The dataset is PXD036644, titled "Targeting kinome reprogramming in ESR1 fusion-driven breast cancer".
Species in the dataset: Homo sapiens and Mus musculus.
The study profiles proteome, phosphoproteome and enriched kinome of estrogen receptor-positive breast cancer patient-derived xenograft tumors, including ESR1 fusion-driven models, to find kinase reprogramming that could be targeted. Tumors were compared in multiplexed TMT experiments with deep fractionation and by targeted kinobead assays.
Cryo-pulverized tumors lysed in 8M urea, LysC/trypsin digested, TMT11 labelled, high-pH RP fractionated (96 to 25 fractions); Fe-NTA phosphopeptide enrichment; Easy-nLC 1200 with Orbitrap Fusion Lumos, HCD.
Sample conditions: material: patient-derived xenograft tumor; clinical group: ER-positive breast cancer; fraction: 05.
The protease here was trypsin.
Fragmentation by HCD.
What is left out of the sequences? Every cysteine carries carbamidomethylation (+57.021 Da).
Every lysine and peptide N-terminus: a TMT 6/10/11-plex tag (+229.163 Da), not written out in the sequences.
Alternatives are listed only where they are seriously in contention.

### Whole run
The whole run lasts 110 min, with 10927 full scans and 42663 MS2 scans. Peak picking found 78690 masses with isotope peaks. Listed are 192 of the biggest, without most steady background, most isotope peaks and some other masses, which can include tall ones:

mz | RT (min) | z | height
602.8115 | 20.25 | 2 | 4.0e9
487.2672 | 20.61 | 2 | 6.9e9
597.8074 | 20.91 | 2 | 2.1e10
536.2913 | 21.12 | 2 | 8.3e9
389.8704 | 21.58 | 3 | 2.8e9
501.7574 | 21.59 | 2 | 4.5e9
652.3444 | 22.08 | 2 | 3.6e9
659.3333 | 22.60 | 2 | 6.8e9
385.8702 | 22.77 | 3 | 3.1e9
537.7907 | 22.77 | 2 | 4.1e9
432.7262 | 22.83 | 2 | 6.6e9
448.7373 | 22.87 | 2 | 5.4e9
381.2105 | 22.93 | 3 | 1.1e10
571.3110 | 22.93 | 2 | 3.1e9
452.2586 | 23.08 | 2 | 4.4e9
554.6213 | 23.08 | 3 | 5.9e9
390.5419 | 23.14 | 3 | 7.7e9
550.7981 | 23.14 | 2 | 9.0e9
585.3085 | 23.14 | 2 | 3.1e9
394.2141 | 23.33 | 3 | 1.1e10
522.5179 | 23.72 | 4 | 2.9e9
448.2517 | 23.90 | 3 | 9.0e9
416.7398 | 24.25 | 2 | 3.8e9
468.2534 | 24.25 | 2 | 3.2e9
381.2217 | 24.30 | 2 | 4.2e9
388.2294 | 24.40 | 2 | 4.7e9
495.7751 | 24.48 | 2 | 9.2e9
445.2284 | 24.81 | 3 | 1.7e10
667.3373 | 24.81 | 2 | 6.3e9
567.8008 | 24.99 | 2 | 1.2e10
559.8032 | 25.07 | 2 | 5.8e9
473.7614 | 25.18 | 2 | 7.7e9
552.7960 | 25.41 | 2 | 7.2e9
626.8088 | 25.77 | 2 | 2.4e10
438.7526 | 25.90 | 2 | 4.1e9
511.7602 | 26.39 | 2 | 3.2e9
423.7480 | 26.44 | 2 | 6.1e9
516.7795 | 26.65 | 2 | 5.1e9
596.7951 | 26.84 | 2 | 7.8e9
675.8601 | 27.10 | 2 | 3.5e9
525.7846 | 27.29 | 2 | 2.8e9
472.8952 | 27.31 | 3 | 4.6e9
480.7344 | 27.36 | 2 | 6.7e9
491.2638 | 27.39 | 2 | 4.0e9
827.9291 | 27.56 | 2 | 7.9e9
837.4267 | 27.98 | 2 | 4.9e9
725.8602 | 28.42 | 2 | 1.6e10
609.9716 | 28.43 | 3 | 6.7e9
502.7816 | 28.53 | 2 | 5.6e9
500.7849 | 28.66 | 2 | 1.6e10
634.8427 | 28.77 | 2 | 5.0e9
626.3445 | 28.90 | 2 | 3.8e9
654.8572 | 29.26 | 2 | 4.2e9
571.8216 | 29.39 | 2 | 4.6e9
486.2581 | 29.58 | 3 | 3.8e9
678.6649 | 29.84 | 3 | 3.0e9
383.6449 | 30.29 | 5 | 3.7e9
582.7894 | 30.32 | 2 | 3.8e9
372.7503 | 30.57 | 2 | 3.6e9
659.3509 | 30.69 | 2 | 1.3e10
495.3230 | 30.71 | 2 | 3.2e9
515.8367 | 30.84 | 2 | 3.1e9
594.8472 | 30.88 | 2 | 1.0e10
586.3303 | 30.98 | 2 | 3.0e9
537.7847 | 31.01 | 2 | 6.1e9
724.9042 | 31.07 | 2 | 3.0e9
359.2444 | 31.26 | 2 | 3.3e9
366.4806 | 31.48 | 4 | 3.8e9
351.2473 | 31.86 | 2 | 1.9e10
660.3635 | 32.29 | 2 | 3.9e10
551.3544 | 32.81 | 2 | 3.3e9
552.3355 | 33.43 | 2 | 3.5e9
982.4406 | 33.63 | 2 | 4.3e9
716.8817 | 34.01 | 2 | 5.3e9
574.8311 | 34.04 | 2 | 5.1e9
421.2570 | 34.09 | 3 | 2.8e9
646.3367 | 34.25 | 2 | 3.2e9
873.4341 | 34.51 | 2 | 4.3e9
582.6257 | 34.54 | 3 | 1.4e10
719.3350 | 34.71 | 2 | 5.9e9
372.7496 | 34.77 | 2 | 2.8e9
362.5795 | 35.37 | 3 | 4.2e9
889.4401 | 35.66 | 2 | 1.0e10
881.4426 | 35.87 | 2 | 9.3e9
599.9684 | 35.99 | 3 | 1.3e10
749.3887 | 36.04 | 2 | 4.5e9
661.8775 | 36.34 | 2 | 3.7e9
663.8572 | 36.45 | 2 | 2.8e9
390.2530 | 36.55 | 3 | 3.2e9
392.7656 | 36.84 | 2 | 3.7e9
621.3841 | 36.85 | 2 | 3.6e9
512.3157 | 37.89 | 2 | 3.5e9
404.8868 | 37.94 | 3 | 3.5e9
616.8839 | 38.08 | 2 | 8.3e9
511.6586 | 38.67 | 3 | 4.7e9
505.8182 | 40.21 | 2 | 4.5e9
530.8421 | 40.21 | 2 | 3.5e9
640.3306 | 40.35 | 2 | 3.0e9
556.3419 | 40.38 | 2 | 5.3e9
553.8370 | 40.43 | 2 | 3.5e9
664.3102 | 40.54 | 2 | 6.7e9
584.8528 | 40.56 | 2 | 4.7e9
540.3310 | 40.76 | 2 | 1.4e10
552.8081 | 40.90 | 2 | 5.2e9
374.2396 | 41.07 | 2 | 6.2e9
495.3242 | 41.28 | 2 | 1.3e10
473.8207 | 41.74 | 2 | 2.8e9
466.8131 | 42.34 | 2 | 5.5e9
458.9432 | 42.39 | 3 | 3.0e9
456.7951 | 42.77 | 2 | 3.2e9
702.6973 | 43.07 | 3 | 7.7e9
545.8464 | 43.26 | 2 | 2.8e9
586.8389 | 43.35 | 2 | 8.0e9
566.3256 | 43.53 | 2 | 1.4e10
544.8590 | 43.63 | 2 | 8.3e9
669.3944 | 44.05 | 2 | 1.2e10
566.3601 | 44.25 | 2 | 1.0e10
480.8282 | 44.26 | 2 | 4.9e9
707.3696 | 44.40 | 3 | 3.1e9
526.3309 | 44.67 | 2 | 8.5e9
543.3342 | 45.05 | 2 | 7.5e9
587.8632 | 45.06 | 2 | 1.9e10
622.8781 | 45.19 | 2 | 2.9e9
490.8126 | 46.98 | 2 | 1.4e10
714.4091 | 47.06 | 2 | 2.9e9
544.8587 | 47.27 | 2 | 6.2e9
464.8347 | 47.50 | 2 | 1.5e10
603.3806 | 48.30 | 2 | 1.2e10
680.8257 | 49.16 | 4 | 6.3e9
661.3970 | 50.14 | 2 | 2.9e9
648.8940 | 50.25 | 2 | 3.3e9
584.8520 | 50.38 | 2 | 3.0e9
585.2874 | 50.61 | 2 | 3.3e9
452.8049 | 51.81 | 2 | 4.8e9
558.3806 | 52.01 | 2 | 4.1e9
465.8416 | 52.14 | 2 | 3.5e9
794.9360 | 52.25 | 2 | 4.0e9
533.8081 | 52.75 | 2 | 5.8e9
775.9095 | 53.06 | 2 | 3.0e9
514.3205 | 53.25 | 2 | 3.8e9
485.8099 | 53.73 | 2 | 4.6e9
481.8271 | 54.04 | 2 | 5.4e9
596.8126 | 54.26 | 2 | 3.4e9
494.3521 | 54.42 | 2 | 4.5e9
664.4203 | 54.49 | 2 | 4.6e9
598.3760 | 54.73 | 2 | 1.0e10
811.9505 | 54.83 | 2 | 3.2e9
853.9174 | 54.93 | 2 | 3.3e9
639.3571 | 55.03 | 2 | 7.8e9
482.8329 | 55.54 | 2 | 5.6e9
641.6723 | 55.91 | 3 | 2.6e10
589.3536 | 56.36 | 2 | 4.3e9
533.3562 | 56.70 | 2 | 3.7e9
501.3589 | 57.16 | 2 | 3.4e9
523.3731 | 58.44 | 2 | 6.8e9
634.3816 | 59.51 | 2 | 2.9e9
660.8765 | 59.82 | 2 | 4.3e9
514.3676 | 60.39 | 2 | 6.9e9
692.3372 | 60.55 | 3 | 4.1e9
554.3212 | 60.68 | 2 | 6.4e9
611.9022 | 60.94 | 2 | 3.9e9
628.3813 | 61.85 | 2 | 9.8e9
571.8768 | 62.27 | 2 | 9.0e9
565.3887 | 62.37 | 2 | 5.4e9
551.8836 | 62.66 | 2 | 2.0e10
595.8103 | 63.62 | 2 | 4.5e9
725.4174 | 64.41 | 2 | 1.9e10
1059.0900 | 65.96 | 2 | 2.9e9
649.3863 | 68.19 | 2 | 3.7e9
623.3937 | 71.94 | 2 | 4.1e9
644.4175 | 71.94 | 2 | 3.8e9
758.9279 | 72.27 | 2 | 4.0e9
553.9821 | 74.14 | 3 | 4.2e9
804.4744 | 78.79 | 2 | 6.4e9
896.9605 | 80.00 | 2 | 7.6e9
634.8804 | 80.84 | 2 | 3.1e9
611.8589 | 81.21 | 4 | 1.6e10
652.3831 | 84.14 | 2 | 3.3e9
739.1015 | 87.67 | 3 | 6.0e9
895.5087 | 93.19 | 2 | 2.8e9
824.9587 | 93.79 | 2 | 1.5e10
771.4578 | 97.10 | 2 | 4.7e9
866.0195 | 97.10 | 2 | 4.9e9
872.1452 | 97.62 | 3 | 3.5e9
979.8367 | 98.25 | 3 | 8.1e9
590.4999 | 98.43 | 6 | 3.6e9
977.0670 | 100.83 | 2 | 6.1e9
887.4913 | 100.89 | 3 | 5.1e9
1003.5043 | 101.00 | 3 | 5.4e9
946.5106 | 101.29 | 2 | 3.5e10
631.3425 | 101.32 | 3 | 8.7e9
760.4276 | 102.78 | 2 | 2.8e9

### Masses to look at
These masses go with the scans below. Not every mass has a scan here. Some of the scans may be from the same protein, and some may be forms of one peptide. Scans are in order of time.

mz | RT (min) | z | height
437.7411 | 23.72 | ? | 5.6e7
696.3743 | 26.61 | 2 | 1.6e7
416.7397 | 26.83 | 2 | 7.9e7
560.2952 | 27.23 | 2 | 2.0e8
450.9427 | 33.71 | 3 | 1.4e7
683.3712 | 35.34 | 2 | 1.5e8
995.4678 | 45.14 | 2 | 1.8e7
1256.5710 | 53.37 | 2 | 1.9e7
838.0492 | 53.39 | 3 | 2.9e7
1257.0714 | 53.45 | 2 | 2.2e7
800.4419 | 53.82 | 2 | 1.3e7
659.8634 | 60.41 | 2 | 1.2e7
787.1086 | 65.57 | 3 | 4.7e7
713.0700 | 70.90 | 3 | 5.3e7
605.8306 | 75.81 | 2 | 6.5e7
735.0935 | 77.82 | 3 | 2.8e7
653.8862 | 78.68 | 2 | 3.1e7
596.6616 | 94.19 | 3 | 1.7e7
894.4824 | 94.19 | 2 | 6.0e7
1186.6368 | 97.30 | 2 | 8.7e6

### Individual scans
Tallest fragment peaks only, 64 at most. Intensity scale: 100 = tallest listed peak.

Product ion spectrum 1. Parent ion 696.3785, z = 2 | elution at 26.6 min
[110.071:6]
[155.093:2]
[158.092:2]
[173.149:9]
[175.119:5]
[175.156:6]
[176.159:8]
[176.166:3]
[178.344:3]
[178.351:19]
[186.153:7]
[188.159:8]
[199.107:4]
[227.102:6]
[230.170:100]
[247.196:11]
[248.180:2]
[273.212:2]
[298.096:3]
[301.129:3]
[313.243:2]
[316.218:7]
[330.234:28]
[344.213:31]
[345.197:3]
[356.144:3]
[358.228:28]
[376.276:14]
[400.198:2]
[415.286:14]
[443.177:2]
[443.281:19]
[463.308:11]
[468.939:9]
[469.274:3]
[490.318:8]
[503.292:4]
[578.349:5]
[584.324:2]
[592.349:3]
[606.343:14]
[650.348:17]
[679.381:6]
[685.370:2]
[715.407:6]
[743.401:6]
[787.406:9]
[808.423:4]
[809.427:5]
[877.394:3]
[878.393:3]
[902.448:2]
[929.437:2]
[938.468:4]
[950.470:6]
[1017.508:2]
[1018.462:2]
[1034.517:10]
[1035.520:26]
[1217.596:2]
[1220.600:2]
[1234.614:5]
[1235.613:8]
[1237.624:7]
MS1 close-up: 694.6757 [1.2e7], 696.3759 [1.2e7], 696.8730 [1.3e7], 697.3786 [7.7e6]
Interpretation: QPEESESK [highly likely, 90%]
Peak annotations: 230.170 [whole tag]; 330.234 [a1]; 358.228 [b1]; 376.276 [y1]; 463.308 [y2]; 584.324 [b3]; 592.349 [y3]; 679.381 [y4]; 808.423 [y5]; 929.437 [b6]; 1034.517 [y7]

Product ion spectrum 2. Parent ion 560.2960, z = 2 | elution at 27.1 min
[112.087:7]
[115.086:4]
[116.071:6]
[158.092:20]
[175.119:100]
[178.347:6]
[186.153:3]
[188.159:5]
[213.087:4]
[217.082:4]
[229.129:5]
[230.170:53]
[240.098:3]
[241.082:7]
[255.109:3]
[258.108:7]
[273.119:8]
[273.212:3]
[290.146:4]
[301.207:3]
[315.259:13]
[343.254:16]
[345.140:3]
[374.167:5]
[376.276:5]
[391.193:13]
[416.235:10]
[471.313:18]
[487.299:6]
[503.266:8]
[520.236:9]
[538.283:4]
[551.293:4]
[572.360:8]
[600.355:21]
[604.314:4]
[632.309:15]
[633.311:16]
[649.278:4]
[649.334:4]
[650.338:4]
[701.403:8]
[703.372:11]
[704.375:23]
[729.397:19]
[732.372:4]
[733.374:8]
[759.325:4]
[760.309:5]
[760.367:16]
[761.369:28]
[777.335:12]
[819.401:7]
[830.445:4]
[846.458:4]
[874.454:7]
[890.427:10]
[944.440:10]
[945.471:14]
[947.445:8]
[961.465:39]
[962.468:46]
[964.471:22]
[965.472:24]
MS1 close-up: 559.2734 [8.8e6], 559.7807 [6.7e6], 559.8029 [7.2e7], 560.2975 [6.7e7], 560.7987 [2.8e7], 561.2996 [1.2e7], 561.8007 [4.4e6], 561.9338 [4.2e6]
Interpretation: IQEETDR [almost certain, 99%]
Peak annotations: 112.087 [immonium R-NH3]; 158.092 [y1-NH3]; 175.119 [y1]; 230.170 [whole tag]; 273.119 [y2-NH3]; 290.146 [y2]; 315.259 [a1]; 343.254 [b1]; 374.167 [y3-NH3]; 391.193 [y3]; 471.313 [b2]; 520.236 [y4]; 551.293 [p-H2O^2+]; 572.360 [a3]; 600.355 [b3]; 649.278 [y5]; 701.403 [a4]; 729.397 [b4]; 759.325 [y6-H2O]; 760.309 [y6-NH3]; 777.335 [y6]; 830.445 [b5]; 945.471 [b6]

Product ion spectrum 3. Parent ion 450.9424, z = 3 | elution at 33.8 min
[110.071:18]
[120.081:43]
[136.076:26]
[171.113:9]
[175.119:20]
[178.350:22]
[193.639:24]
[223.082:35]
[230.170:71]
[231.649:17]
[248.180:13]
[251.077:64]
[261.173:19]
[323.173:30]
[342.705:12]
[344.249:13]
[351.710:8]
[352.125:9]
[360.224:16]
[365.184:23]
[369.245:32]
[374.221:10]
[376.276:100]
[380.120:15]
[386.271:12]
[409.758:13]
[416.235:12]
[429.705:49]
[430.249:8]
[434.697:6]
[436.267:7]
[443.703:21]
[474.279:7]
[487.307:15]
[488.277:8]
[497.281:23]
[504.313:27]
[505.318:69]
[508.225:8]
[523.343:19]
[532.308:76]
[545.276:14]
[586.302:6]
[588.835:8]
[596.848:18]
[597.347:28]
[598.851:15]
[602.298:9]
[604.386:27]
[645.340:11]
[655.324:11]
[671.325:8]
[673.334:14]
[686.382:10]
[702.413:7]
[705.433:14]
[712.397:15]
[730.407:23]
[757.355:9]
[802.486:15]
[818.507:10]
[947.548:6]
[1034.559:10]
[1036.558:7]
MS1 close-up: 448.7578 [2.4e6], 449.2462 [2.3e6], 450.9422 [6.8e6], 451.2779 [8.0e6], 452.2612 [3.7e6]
Interpretation: RYPTVEK [almost certain, 99%]
Peak annotations: 136.076 [immonium Y]; 193.639 [b1^2+]; 230.170 [whole tag]; 374.221 [b4^2+]; 376.276 [y1]; 386.271 [b1]; 487.307 [y2-H2O]; 488.277 [b6^2+]; 505.318 [y2]; 532.308 [b2-NH3]; 604.386 [y3]; 705.433 [y4]; 730.407 [b4-NH3]; 802.486 [y5]; 947.548 [y6-H2O]

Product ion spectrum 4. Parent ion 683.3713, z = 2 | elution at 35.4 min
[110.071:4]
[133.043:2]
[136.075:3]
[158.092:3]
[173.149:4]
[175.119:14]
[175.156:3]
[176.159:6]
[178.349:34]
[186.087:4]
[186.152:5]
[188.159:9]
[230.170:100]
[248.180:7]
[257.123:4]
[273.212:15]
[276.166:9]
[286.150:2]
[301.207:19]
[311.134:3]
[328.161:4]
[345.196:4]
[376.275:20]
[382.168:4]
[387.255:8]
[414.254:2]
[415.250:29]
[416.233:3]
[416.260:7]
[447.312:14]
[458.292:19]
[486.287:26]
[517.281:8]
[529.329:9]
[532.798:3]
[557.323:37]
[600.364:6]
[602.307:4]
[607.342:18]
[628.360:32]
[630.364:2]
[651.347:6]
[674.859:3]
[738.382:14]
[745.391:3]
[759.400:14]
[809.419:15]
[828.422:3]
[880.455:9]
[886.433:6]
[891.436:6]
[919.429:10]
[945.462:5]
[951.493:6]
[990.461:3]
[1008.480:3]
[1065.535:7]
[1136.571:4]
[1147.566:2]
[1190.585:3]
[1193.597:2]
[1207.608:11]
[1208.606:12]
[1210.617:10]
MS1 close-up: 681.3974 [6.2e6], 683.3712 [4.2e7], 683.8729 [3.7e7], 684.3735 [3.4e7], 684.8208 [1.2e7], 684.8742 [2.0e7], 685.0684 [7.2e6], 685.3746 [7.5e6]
Interpretation: ANAAAMCAK [almost certain, 99%]
Peak annotations: 133.043 [immonium C(cam)]; 158.092 [internal NA-CO]; 186.087 [internal NA]; 230.170 [whole tag]; 257.123 [internal NAA]; 273.212 [a1]; 301.207 [b1]; 328.161 [internal NAAA]; 376.275 [y1]; 387.255 [a2]; 415.250 [b2]; 447.312 [y2]; 458.292 [a3]; 486.287 [b3]; 529.329 [a4]; 557.323 [b4]; 600.364 [a5]; 607.342 [y3]; 628.360 [b5]; 674.859 [p-NH3^2+]; 738.382 [y4]; 759.400 [b6]; 809.419 [y5]; 880.455 [y6]; 891.436 [a7]; 919.429 [b7]; 951.493 [y7]; 990.461 [b8]; 1065.535 [y8]

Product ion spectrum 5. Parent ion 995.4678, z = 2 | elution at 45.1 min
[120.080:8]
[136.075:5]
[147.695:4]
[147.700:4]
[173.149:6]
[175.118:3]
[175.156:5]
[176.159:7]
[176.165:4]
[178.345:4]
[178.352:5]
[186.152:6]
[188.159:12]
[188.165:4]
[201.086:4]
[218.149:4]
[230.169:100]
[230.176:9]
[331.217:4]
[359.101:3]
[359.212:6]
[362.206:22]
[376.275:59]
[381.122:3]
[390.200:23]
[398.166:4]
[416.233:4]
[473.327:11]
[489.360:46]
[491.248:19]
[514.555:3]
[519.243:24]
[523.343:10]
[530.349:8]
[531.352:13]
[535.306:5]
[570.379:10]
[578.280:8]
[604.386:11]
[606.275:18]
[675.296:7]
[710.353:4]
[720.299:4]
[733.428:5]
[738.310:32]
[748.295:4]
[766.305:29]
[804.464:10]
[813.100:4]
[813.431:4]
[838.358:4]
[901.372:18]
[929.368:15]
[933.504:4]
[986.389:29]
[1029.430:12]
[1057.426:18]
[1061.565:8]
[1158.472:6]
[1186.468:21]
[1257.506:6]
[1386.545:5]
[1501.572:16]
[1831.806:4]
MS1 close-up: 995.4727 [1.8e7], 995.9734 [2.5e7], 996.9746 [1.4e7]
Interpretation: CESCYGAEAEDIK [almost certain, 99%]
Peak annotations: 136.075 [immonium Y]; 201.086 [internal AE]; 230.169 [whole tag]; 362.206 [a1]; 376.275 [y1]; 381.122 [internal CYG]; 390.200 [b1]; 489.360 [y2]; 491.248 [a2]; 519.243 [b2]; 578.280 [a3]; 604.386 [y3]; 606.275 [b3]; 733.428 [y4]; 738.310 [a4]; 748.295 [b4-H2O]; 766.305 [b4]; 804.464 [y5]; 901.372 [a5]; 929.368 [b5]; 933.504 [y6]; 986.389 [b6]; 1029.430 [a7]; 1057.426 [b7]; 1061.565 [y8]; 1158.472 [a8]; 1186.468 [b8]; 1257.506 [b9]; 1386.545 [b10]; 1501.572 [b11]

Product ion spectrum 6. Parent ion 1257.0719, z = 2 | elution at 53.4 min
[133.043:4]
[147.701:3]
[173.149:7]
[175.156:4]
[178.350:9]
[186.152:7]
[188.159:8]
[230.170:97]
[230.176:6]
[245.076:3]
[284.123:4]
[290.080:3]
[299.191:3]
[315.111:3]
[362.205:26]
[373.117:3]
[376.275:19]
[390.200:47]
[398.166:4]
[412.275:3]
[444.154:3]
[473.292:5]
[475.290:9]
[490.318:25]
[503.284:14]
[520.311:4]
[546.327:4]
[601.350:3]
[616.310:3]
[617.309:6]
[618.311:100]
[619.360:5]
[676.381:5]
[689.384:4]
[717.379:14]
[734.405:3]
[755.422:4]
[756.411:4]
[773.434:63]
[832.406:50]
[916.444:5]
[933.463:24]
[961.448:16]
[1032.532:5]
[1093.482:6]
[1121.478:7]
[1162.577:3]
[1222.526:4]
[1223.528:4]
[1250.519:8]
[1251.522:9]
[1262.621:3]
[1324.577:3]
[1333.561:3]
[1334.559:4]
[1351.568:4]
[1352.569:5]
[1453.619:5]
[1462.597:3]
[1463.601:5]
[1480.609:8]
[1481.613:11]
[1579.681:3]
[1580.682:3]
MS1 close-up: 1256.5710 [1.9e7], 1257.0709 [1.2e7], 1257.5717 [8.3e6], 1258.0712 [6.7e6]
Interpretation: CLDVDECETEVCPGENK selected as M+1 [almost certain, 99%]
Peak annotations: 133.043 [immonium C(cam)]; 230.170 [whole tag]; 245.076 [internal DE]; 284.123 [internal PGE]; 290.080 [internal EC]; 315.111 [internal CPG]; 362.205 [a1]; 376.275 [y1]; 390.200 [b1]; 398.166 [internal PGEN]; 444.154 [internal CPGE]; 473.292 [y2-NH3]; 475.290 [a2]; 490.318 [y2]; 503.284 [b2]; 601.350 [y3-H2O]; 618.311 [b3]; 619.360 [y3]; 676.381 [y4]; 689.384 [a4]; 717.379 [b4]; 755.422 [y5-H2O]; 756.411 [y5-NH3]; 773.434 [y5]; 832.406 [b5]; 916.444 [y6-NH3]; 933.463 [y6]; 961.448 [b6]; 1032.532 [y7]; 1093.482 [a7]; 1121.478 [b7]; 1222.526 [a8]; 1223.528 [a8 isotope]; 1250.519 [b8]; 1251.522 [b8 isotope]; 1262.621 [y9]; 1333.561 [b9-H2O]; 1334.559 [b9-H2O isotope]; 1351.568 [b9]; 1352.569 [b9 isotope]; 1462.597 [b10-H2O]; 1463.601 [b10-H2O isotope]; 1480.609 [b10]; 1481.613 [b10 isotope]; 1579.681 [b11]; 1580.682 [b11 isotope]

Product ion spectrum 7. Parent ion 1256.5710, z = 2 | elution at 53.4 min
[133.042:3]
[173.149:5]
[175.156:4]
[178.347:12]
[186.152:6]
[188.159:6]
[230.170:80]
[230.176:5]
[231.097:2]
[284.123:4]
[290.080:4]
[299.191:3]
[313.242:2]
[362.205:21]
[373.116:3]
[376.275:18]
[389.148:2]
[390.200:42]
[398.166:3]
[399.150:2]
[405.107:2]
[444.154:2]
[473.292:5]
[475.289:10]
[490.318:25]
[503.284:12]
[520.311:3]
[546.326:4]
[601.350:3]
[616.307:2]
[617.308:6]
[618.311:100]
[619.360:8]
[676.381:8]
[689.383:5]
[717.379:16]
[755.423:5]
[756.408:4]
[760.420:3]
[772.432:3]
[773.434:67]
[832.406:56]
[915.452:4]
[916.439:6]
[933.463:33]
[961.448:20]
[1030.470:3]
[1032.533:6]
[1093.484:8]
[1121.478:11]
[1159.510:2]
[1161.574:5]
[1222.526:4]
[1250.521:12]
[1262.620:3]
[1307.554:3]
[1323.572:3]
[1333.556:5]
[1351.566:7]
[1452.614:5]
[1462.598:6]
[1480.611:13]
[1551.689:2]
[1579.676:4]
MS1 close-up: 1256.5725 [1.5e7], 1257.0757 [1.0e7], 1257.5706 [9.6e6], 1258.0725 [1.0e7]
Interpretation: CLDVDECETEVCPGENK [almost certain, 99%]
Peak annotations: 133.042 [immonium C(cam)]; 230.170 [whole tag]; 231.097 [internal ET]; 284.123 [internal PGE]; 290.080 [internal EC]; 362.205 [a1]; 376.275 [y1]; 389.148 [internal EVC]; 390.200 [b1]; 398.166 [internal PGEN]; 405.107 [internal DEC]; 444.154 [internal CPGE]; 473.292 [y2-NH3]; 475.289 [a2]; 490.318 [y2]; 503.284 [b2]; 601.350 [y3-H2O]; 618.311 [b3]; 619.360 [y3]; 676.381 [y4]; 689.383 [a4]; 717.379 [b4]; 755.423 [y5-H2O]; 756.408 [y5-NH3]; 773.434 [y5]; 832.406 [b5]; 915.452 [y6-H2O]; 916.439 [y6-NH3]; 933.463 [y6]; 961.448 [b6]; 1032.533 [y7]; 1093.484 [a7]; 1121.478 [b7]; 1161.574 [y8]; 1222.526 [a8]; 1250.521 [b8]; 1262.620 [y9]; 1323.572 [a9]; 1333.556 [b9-H2O]; 1351.566 [b9]; 1452.614 [a10]; 1462.598 [b10-H2O]; 1480.611 [b10]; 1551.689 [y11]; 1579.676 [b11]

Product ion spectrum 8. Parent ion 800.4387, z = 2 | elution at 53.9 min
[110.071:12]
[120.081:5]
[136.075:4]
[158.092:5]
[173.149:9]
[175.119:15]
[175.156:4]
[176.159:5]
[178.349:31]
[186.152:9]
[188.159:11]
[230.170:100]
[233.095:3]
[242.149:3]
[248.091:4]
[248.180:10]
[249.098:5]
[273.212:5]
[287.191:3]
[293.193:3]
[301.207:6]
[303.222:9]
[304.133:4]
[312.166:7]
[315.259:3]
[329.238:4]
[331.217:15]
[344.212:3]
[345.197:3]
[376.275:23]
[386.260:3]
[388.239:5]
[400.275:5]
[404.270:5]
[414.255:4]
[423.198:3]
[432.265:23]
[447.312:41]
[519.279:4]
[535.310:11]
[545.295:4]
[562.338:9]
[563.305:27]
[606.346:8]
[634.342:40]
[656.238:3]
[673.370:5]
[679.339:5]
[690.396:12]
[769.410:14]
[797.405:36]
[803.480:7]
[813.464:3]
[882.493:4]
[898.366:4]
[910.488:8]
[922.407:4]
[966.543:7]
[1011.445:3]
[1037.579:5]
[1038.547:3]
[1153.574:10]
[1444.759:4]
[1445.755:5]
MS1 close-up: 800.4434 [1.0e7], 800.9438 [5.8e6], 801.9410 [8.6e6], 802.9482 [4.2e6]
Interpretation: TTMAYIQDAK [almost certain, 99%]
Peak annotations: 136.075 [immonium Y]; 230.170 [whole tag]; 233.095 [internal TM]; 242.149 [internal IQ]; 303.222 [a1]; 304.133 [internal TMA]; 331.217 [b1]; 376.275 [y1]; 404.270 [a2]; 414.255 [b2-H2O]; 432.265 [b2]; 447.312 [y2]; 535.310 [a3]; 545.295 [b3-H2O]; 562.338 [y3]; 563.305 [b3]; 606.346 [a4]; 634.342 [b4]; 673.370 [y4-NH3]; 690.396 [y4]; 769.410 [a5]; 797.405 [b5]; 803.480 [y5]; 882.493 [a6]; 910.488 [b6]; 966.543 [y6]; 1037.579 [y7]; 1038.547 [b7]; 1153.574 [b8]

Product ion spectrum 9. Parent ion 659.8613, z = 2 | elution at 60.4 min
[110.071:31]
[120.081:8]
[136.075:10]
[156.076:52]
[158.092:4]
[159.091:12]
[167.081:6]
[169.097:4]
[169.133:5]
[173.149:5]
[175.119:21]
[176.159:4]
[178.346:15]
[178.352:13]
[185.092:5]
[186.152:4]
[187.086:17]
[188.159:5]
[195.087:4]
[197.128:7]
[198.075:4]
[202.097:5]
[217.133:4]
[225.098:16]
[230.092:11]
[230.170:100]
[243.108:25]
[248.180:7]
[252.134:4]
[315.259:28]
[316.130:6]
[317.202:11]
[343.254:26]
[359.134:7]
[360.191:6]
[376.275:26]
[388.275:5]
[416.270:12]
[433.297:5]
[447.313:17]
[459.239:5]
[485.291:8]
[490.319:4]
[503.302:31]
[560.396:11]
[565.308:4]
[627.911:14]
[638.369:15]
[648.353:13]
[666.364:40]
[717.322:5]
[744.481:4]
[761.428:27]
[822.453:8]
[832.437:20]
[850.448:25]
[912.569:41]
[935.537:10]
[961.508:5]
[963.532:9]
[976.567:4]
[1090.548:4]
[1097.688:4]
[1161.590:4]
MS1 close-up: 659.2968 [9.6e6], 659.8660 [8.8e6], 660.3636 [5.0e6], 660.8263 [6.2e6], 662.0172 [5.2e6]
Interpretation: SVSYPSLLSH [almost certain, 99%]
Peak annotations: 110.071 [immonium H]; 136.075 [immonium Y]; 156.076 [y1]; 225.098 [y2-H2O]; 230.170 [whole tag]; 243.108 [y2]; 317.202 [b1]; 388.275 [a2]; 416.270 [b2]; 485.291 [b3-H2O]; 503.302 [b3]; 638.369 [a4]; 648.353 [b4-H2O]; 666.364 [b4]; 822.453 [a6]; 832.437 [b6-H2O]; 850.448 [b6]; 935.537 [a7]; 963.532 [b7]

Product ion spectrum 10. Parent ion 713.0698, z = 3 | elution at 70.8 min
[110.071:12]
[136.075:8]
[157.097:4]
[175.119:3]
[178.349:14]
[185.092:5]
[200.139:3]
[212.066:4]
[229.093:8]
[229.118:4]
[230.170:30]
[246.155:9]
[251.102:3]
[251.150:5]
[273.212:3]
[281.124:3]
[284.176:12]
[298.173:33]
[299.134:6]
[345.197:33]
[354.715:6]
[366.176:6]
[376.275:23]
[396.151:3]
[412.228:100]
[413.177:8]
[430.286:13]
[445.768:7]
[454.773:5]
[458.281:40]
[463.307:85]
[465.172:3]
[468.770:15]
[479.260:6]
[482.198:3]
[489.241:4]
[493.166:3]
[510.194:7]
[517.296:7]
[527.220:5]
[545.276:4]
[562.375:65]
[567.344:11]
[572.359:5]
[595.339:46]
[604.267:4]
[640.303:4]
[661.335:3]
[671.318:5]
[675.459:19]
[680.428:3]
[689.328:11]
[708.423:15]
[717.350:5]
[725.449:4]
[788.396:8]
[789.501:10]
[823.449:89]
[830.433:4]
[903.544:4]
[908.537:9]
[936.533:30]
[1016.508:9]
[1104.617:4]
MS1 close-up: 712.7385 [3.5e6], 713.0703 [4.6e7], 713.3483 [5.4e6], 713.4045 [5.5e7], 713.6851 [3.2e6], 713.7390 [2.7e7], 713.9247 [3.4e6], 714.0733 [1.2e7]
Interpretation: DIHLDLPSNNNLVSK [almost certain, 99%]
Peak annotations: 110.071 [immonium H]; 157.097 [internal PS-CO]; 185.092 [internal PS]; 229.093 [internal NN]; 229.118 [internal LD]; 230.170 [whole tag]; 251.150 [internal IH]; 281.124 [internal PSN-H2O]; 298.173 [b3^2+]; 299.134 [internal PSN]; 345.197 [b1]; 354.715 [b4^2+]; 366.176 [internal HLD]; 376.275 [y1]; 412.228 [b5^2+]; 413.177 [internal PSNN]; 430.286 [a2]; 458.281 [b2]; 463.307 [y2]; 468.770 [b6^2+]; 479.260 [internal IHLD]; 517.296 [b7^2+]; 527.220 [internal PSNNN]; 562.375 [y3]; 567.344 [a3]; 595.339 [b3]; 640.303 [internal PSNNNL]; 675.459 [y4]; 680.428 [a4]; 708.423 [b4]; 789.501 [y5]; 823.449 [b5]; 903.544 [y6]; 908.537 [a6]; 936.533 [b6]; 1104.617 [y8]

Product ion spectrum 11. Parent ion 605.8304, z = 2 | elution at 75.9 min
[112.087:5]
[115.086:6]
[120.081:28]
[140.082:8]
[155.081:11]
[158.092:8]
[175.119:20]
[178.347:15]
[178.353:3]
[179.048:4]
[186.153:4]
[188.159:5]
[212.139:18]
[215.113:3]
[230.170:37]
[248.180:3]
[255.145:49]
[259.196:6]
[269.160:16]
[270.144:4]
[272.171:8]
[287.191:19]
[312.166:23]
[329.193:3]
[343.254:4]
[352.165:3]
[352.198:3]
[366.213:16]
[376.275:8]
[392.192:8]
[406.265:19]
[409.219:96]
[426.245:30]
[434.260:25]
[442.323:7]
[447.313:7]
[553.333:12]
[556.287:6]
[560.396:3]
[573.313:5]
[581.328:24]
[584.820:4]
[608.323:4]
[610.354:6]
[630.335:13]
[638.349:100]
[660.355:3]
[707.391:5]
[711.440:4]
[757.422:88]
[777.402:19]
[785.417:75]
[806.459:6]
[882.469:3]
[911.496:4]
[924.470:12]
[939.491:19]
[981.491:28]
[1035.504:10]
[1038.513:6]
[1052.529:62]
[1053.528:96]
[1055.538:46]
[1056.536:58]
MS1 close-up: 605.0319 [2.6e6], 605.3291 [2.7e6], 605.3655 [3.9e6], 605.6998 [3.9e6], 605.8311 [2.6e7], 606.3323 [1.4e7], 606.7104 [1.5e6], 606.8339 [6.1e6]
Interpretation: GFFGFPGPR [almost certain, 99%]
Peak annotations: 112.087 [immonium R-NH3]; 120.081 [immonium F]; 155.081 [internal PG]; 158.092 [y1-NH3]; 175.119 [y1]; 230.170 [whole tag]; 255.145 [y2-NH3]; 259.196 [a1]; 272.171 [y2]; 287.191 [b1]; 312.166 [y3-NH3]; 329.193 [y3]; 352.165 [internal FFG]; 406.265 [a2]; 409.219 [y4-NH3]; 426.245 [y4]; 434.260 [b2]; 553.333 [a3]; 556.287 [y5-NH3]; 573.313 [y5]; 581.328 [b3]; 610.354 [a4]; 630.335 [y6]; 638.349 [b4]; 757.422 [a5]; 777.402 [y7]; 785.417 [b5]; 882.469 [b6]; 911.496 [a7]; 924.470 [y8]; 939.491 [b7]

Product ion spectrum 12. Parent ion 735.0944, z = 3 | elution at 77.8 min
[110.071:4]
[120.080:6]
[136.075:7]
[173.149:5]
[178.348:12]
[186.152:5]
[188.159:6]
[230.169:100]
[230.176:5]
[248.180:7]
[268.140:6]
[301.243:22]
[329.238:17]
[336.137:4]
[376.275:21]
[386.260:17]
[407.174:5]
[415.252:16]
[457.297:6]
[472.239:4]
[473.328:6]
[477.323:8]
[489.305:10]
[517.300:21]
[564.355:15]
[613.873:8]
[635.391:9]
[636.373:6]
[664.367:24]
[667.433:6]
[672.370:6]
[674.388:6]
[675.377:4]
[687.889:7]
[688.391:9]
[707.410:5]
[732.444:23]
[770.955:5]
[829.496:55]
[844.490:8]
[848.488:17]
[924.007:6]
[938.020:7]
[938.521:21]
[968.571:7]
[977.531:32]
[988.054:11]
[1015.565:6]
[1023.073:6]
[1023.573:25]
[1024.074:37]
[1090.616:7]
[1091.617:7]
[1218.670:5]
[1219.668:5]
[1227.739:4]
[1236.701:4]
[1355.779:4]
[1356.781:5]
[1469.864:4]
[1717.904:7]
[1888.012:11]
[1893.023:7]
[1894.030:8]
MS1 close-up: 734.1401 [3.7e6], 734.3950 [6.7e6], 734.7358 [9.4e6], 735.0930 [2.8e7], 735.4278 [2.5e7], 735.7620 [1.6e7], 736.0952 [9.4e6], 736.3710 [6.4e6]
Interpretation: VGMFALELQRPPASTK [almost certain, 99%]
Peak annotations: 120.080 [immonium F]; 230.169 [whole tag]; 301.243 [a1]; 329.238 [b1]; 336.137 [internal GMF]; 376.275 [y1]; 386.260 [b2]; 407.174 [internal GMFA]; 415.252 [y6^2+]; 477.323 [y2]; 489.305 [a3]; 517.300 [b3]; 564.355 [y3]; 613.873 [y9^2+]; 635.391 [y4]; 636.373 [a4]; 664.367 [b4]; 687.889 [b10^2+]; 688.391 [b10^2+ isotope]; 732.444 [y5]; 829.496 [y6]; 848.488 [b6]; 938.020 [y15^2+]; 968.571 [y7-NH3]; 977.531 [b7]; 1090.616 [b8]; 1091.617 [b8 isotope]; 1218.670 [b9]; 1219.668 [b9 isotope]; 1355.779 [y10]; 1356.781 [y10 isotope]

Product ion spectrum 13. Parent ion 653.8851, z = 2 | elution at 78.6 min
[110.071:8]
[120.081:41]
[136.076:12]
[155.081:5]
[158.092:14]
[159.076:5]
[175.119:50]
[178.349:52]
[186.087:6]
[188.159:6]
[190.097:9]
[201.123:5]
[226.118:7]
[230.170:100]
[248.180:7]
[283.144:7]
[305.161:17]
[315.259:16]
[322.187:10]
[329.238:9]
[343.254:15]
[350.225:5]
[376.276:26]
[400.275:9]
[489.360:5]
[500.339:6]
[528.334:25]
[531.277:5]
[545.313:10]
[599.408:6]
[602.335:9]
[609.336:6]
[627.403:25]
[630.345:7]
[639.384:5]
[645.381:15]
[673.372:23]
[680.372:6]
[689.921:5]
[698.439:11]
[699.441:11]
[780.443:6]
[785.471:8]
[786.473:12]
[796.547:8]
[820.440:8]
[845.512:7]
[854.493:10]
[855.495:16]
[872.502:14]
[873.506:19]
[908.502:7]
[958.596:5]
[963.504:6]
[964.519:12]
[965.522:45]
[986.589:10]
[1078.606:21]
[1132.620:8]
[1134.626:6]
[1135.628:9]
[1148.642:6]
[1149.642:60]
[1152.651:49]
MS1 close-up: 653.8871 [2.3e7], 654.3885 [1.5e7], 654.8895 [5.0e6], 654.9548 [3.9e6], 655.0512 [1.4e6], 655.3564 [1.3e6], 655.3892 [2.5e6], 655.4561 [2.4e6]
Interpretation: LGQVASSLFR [almost certain, 99%]
Peak annotations: 120.081 [immonium F]; 158.092 [y1-NH3]; 175.119 [y1]; 230.170 [whole tag]; 305.161 [y2-NH3]; 315.259 [a1]; 322.187 [y2]; 343.254 [b1]; 400.275 [b2]; 500.339 [a3]; 528.334 [b3]; 599.408 [a4]; 609.336 [y5]; 627.403 [b4]; 680.372 [y6]; 698.439 [b5]; 785.471 [b6]; 854.493 [b7-H2O]; 872.502 [b7]; 964.519 [y9]

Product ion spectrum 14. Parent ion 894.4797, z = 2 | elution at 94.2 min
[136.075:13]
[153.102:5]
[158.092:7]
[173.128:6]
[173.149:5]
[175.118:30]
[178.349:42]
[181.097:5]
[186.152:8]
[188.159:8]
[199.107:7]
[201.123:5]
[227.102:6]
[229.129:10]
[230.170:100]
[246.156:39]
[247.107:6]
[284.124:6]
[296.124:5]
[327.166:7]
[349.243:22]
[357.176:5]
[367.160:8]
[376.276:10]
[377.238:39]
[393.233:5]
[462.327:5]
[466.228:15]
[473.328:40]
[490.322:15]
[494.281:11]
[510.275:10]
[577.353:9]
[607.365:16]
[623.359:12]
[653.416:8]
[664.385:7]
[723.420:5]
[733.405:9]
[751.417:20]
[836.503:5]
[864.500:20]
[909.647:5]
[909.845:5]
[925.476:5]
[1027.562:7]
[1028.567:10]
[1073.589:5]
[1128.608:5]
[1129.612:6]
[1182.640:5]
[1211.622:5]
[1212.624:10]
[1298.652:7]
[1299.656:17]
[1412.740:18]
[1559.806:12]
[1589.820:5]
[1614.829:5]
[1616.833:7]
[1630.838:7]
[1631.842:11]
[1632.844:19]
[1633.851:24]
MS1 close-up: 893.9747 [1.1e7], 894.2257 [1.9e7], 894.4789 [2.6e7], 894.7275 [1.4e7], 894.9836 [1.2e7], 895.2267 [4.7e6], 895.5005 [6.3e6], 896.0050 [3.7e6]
Interpretation: FLSSSLYTALTEAR [highly likely, 90%]
Peak annotations: 136.075 [immonium Y]; 158.092 [y1-NH3]; 175.118 [y1]; 229.129 [y2-NH3]; 230.170 [whole tag]; 246.156 [y2]; 349.243 [a1]; 377.238 [b1]; 462.327 [a2]; 490.322 [b2]; 510.275 [y9-H2O^2+]; 577.353 [b3]; 664.385 [b4]; 723.420 [a5]; 733.405 [b5-H2O]; 751.417 [b5]; 836.503 [a6]; 864.500 [b6]; 1027.562 [b7]; 1128.608 [b8]; 1129.612 [b8 isotope]; 1211.622 [y11]; 1298.652 [y12]

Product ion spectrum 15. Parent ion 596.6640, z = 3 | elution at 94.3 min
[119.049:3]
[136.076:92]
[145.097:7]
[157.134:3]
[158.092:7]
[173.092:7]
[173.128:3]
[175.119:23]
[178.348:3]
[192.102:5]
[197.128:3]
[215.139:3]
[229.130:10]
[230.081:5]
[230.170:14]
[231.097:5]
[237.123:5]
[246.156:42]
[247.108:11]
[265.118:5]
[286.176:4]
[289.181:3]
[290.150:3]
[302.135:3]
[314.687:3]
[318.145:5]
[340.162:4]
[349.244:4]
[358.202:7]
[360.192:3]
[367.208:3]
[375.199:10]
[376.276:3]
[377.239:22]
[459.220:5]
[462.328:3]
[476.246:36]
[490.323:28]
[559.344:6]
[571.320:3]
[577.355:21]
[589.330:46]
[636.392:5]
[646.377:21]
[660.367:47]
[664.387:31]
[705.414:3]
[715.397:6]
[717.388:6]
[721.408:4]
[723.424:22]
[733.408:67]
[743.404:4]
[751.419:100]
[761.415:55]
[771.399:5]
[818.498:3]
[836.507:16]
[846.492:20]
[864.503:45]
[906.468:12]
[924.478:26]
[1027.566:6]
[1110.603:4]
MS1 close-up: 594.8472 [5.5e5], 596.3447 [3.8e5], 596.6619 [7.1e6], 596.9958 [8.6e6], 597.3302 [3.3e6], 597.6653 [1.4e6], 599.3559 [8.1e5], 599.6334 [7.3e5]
The same neutral mass as scan 14, in a different charge state and at about the same time. Shared peaks include that scan's b2, b3, b4, b5, b6, b7, y1 and y2.
Interpretation: FLSSSLYTALTEAR [almost certain, 99%]
Peak annotations: 136.076 [immonium Y]; 145.097 [internal TA-CO]; 158.092 [y1-NH3]; 173.092 [internal TA]; 175.119 [y1]; 197.128 [internal LT-H2O]; 215.139 [internal LT]; 229.130 [y2-NH3]; 230.170 [whole tag]; 231.097 [internal TE]; 237.123 [internal YT-CO]; 246.156 [y2]; 247.108 [internal YT-H2O]; 265.118 [internal YT]; 286.176 [internal TAL]; 302.135 [internal TEA]; 349.244 [a1]; 375.199 [y3]; 377.239 [b1]; 459.220 [y4-NH3]; 462.328 [a2]; 476.246 [y4]; 490.323 [b2]; 559.344 [b3-H2O]; 571.320 [y5-H2O]; 577.355 [b3]; 589.330 [y5]; 636.392 [a4]; 646.377 [b4-H2O]; 660.367 [y6]; 664.387 [b4]; 723.424 [a5]; 733.408 [b5-H2O]; 743.404 [y7-H2O]; 751.419 [b5]; 761.415 [y7]; 836.507 [a6]; 846.492 [b6-H2O]; 864.503 [b6]; 906.468 [y8-H2O]; 924.478 [y8]; 1027.566 [b7]; 1110.603 [b8-H2O]

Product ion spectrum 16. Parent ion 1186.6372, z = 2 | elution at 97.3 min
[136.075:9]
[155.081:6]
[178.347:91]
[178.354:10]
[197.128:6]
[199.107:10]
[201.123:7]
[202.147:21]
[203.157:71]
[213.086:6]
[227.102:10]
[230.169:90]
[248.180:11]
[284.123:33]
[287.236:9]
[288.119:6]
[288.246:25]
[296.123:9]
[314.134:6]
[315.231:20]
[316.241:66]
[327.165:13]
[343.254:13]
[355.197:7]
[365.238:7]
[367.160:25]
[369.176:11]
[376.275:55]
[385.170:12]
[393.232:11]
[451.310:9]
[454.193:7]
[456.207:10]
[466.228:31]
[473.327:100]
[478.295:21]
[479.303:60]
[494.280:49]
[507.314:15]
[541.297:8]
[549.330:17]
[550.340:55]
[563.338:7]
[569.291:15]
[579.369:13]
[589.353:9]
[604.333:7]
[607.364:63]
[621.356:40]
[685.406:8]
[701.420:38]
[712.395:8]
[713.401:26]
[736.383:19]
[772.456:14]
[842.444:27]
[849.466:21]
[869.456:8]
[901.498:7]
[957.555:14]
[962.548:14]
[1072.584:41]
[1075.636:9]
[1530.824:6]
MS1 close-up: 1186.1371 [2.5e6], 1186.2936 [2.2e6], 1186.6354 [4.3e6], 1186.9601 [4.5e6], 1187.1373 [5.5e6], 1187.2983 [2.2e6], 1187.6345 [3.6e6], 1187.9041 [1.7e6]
Interpretation: unidentified
A peptide near this m/z would explain some peaks: YTLPPGVDPTQVSSSLSPEGTLTVEAPMPK [z=3] - 376.275 [y1]; 473.327 [y2]; 494.280 [b2]; 607.364 [b3]; 701.420 [y4]; 772.456 [y5]; 901.498 [y6]; 957.555 [b7]; 1072.584 [b8]

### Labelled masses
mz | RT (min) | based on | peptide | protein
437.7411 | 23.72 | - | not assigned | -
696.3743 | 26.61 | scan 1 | QPEESESK | SON
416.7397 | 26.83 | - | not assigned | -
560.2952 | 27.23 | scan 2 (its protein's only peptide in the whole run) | IQEETDR | Tcirg1 (rests on one peptide)
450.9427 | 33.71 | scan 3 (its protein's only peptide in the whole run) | RYPTVEK | AP5M1 (rests on one peptide)
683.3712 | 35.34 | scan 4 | ANAAAMCAK | SON
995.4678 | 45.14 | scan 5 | CESCYGAEAEDIK | ERGIC3
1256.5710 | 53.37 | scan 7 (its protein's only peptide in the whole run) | CLDVDECETEVCPGENK | CRELD1 (rests on one peptide)
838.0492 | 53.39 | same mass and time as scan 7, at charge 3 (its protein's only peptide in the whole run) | CLDVDECETEVCPGENK | CRELD1 (rests on one peptide)
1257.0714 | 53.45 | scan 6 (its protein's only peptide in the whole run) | CLDVDECETEVCPGENK selected as M+1 | CRELD1 (rests on one peptide)
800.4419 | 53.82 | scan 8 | TTMAYIQDAK | MAN2A1
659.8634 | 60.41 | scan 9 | SVSYPSLLSH | MAN2A1
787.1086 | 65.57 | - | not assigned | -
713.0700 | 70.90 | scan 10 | DIHLDLPSNNNLVSK | SON
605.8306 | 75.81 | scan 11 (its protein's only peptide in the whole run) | GFFGFPGPR | HAX1 (rests on one peptide)
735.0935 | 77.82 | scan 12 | VGMFALELQRPPASTK | ZSWIM8
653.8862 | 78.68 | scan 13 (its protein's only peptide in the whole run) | LGQVASSLFR | RBM34 (rests on one peptide)
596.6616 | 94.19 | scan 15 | FLSSSLYTALTEAR | MAN2A1
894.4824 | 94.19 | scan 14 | FLSSSLYTALTEAR | MAN2A1
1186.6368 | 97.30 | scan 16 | not assigned | -

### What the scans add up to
- Scans 1, 4 and 10: 3 peptides of Protein SON (SON, P18583). These scans cover residues 132-139, 1663-1677 and 2064-2072 of its 2426 residues.
- Scans 8, 9, 14 and 15: 3 peptides of Alpha-mannosidase 2 (MAN2A1, Q16706). These scans cover residues 547-560, 920-929 and 998-1007 of its 1144 residues.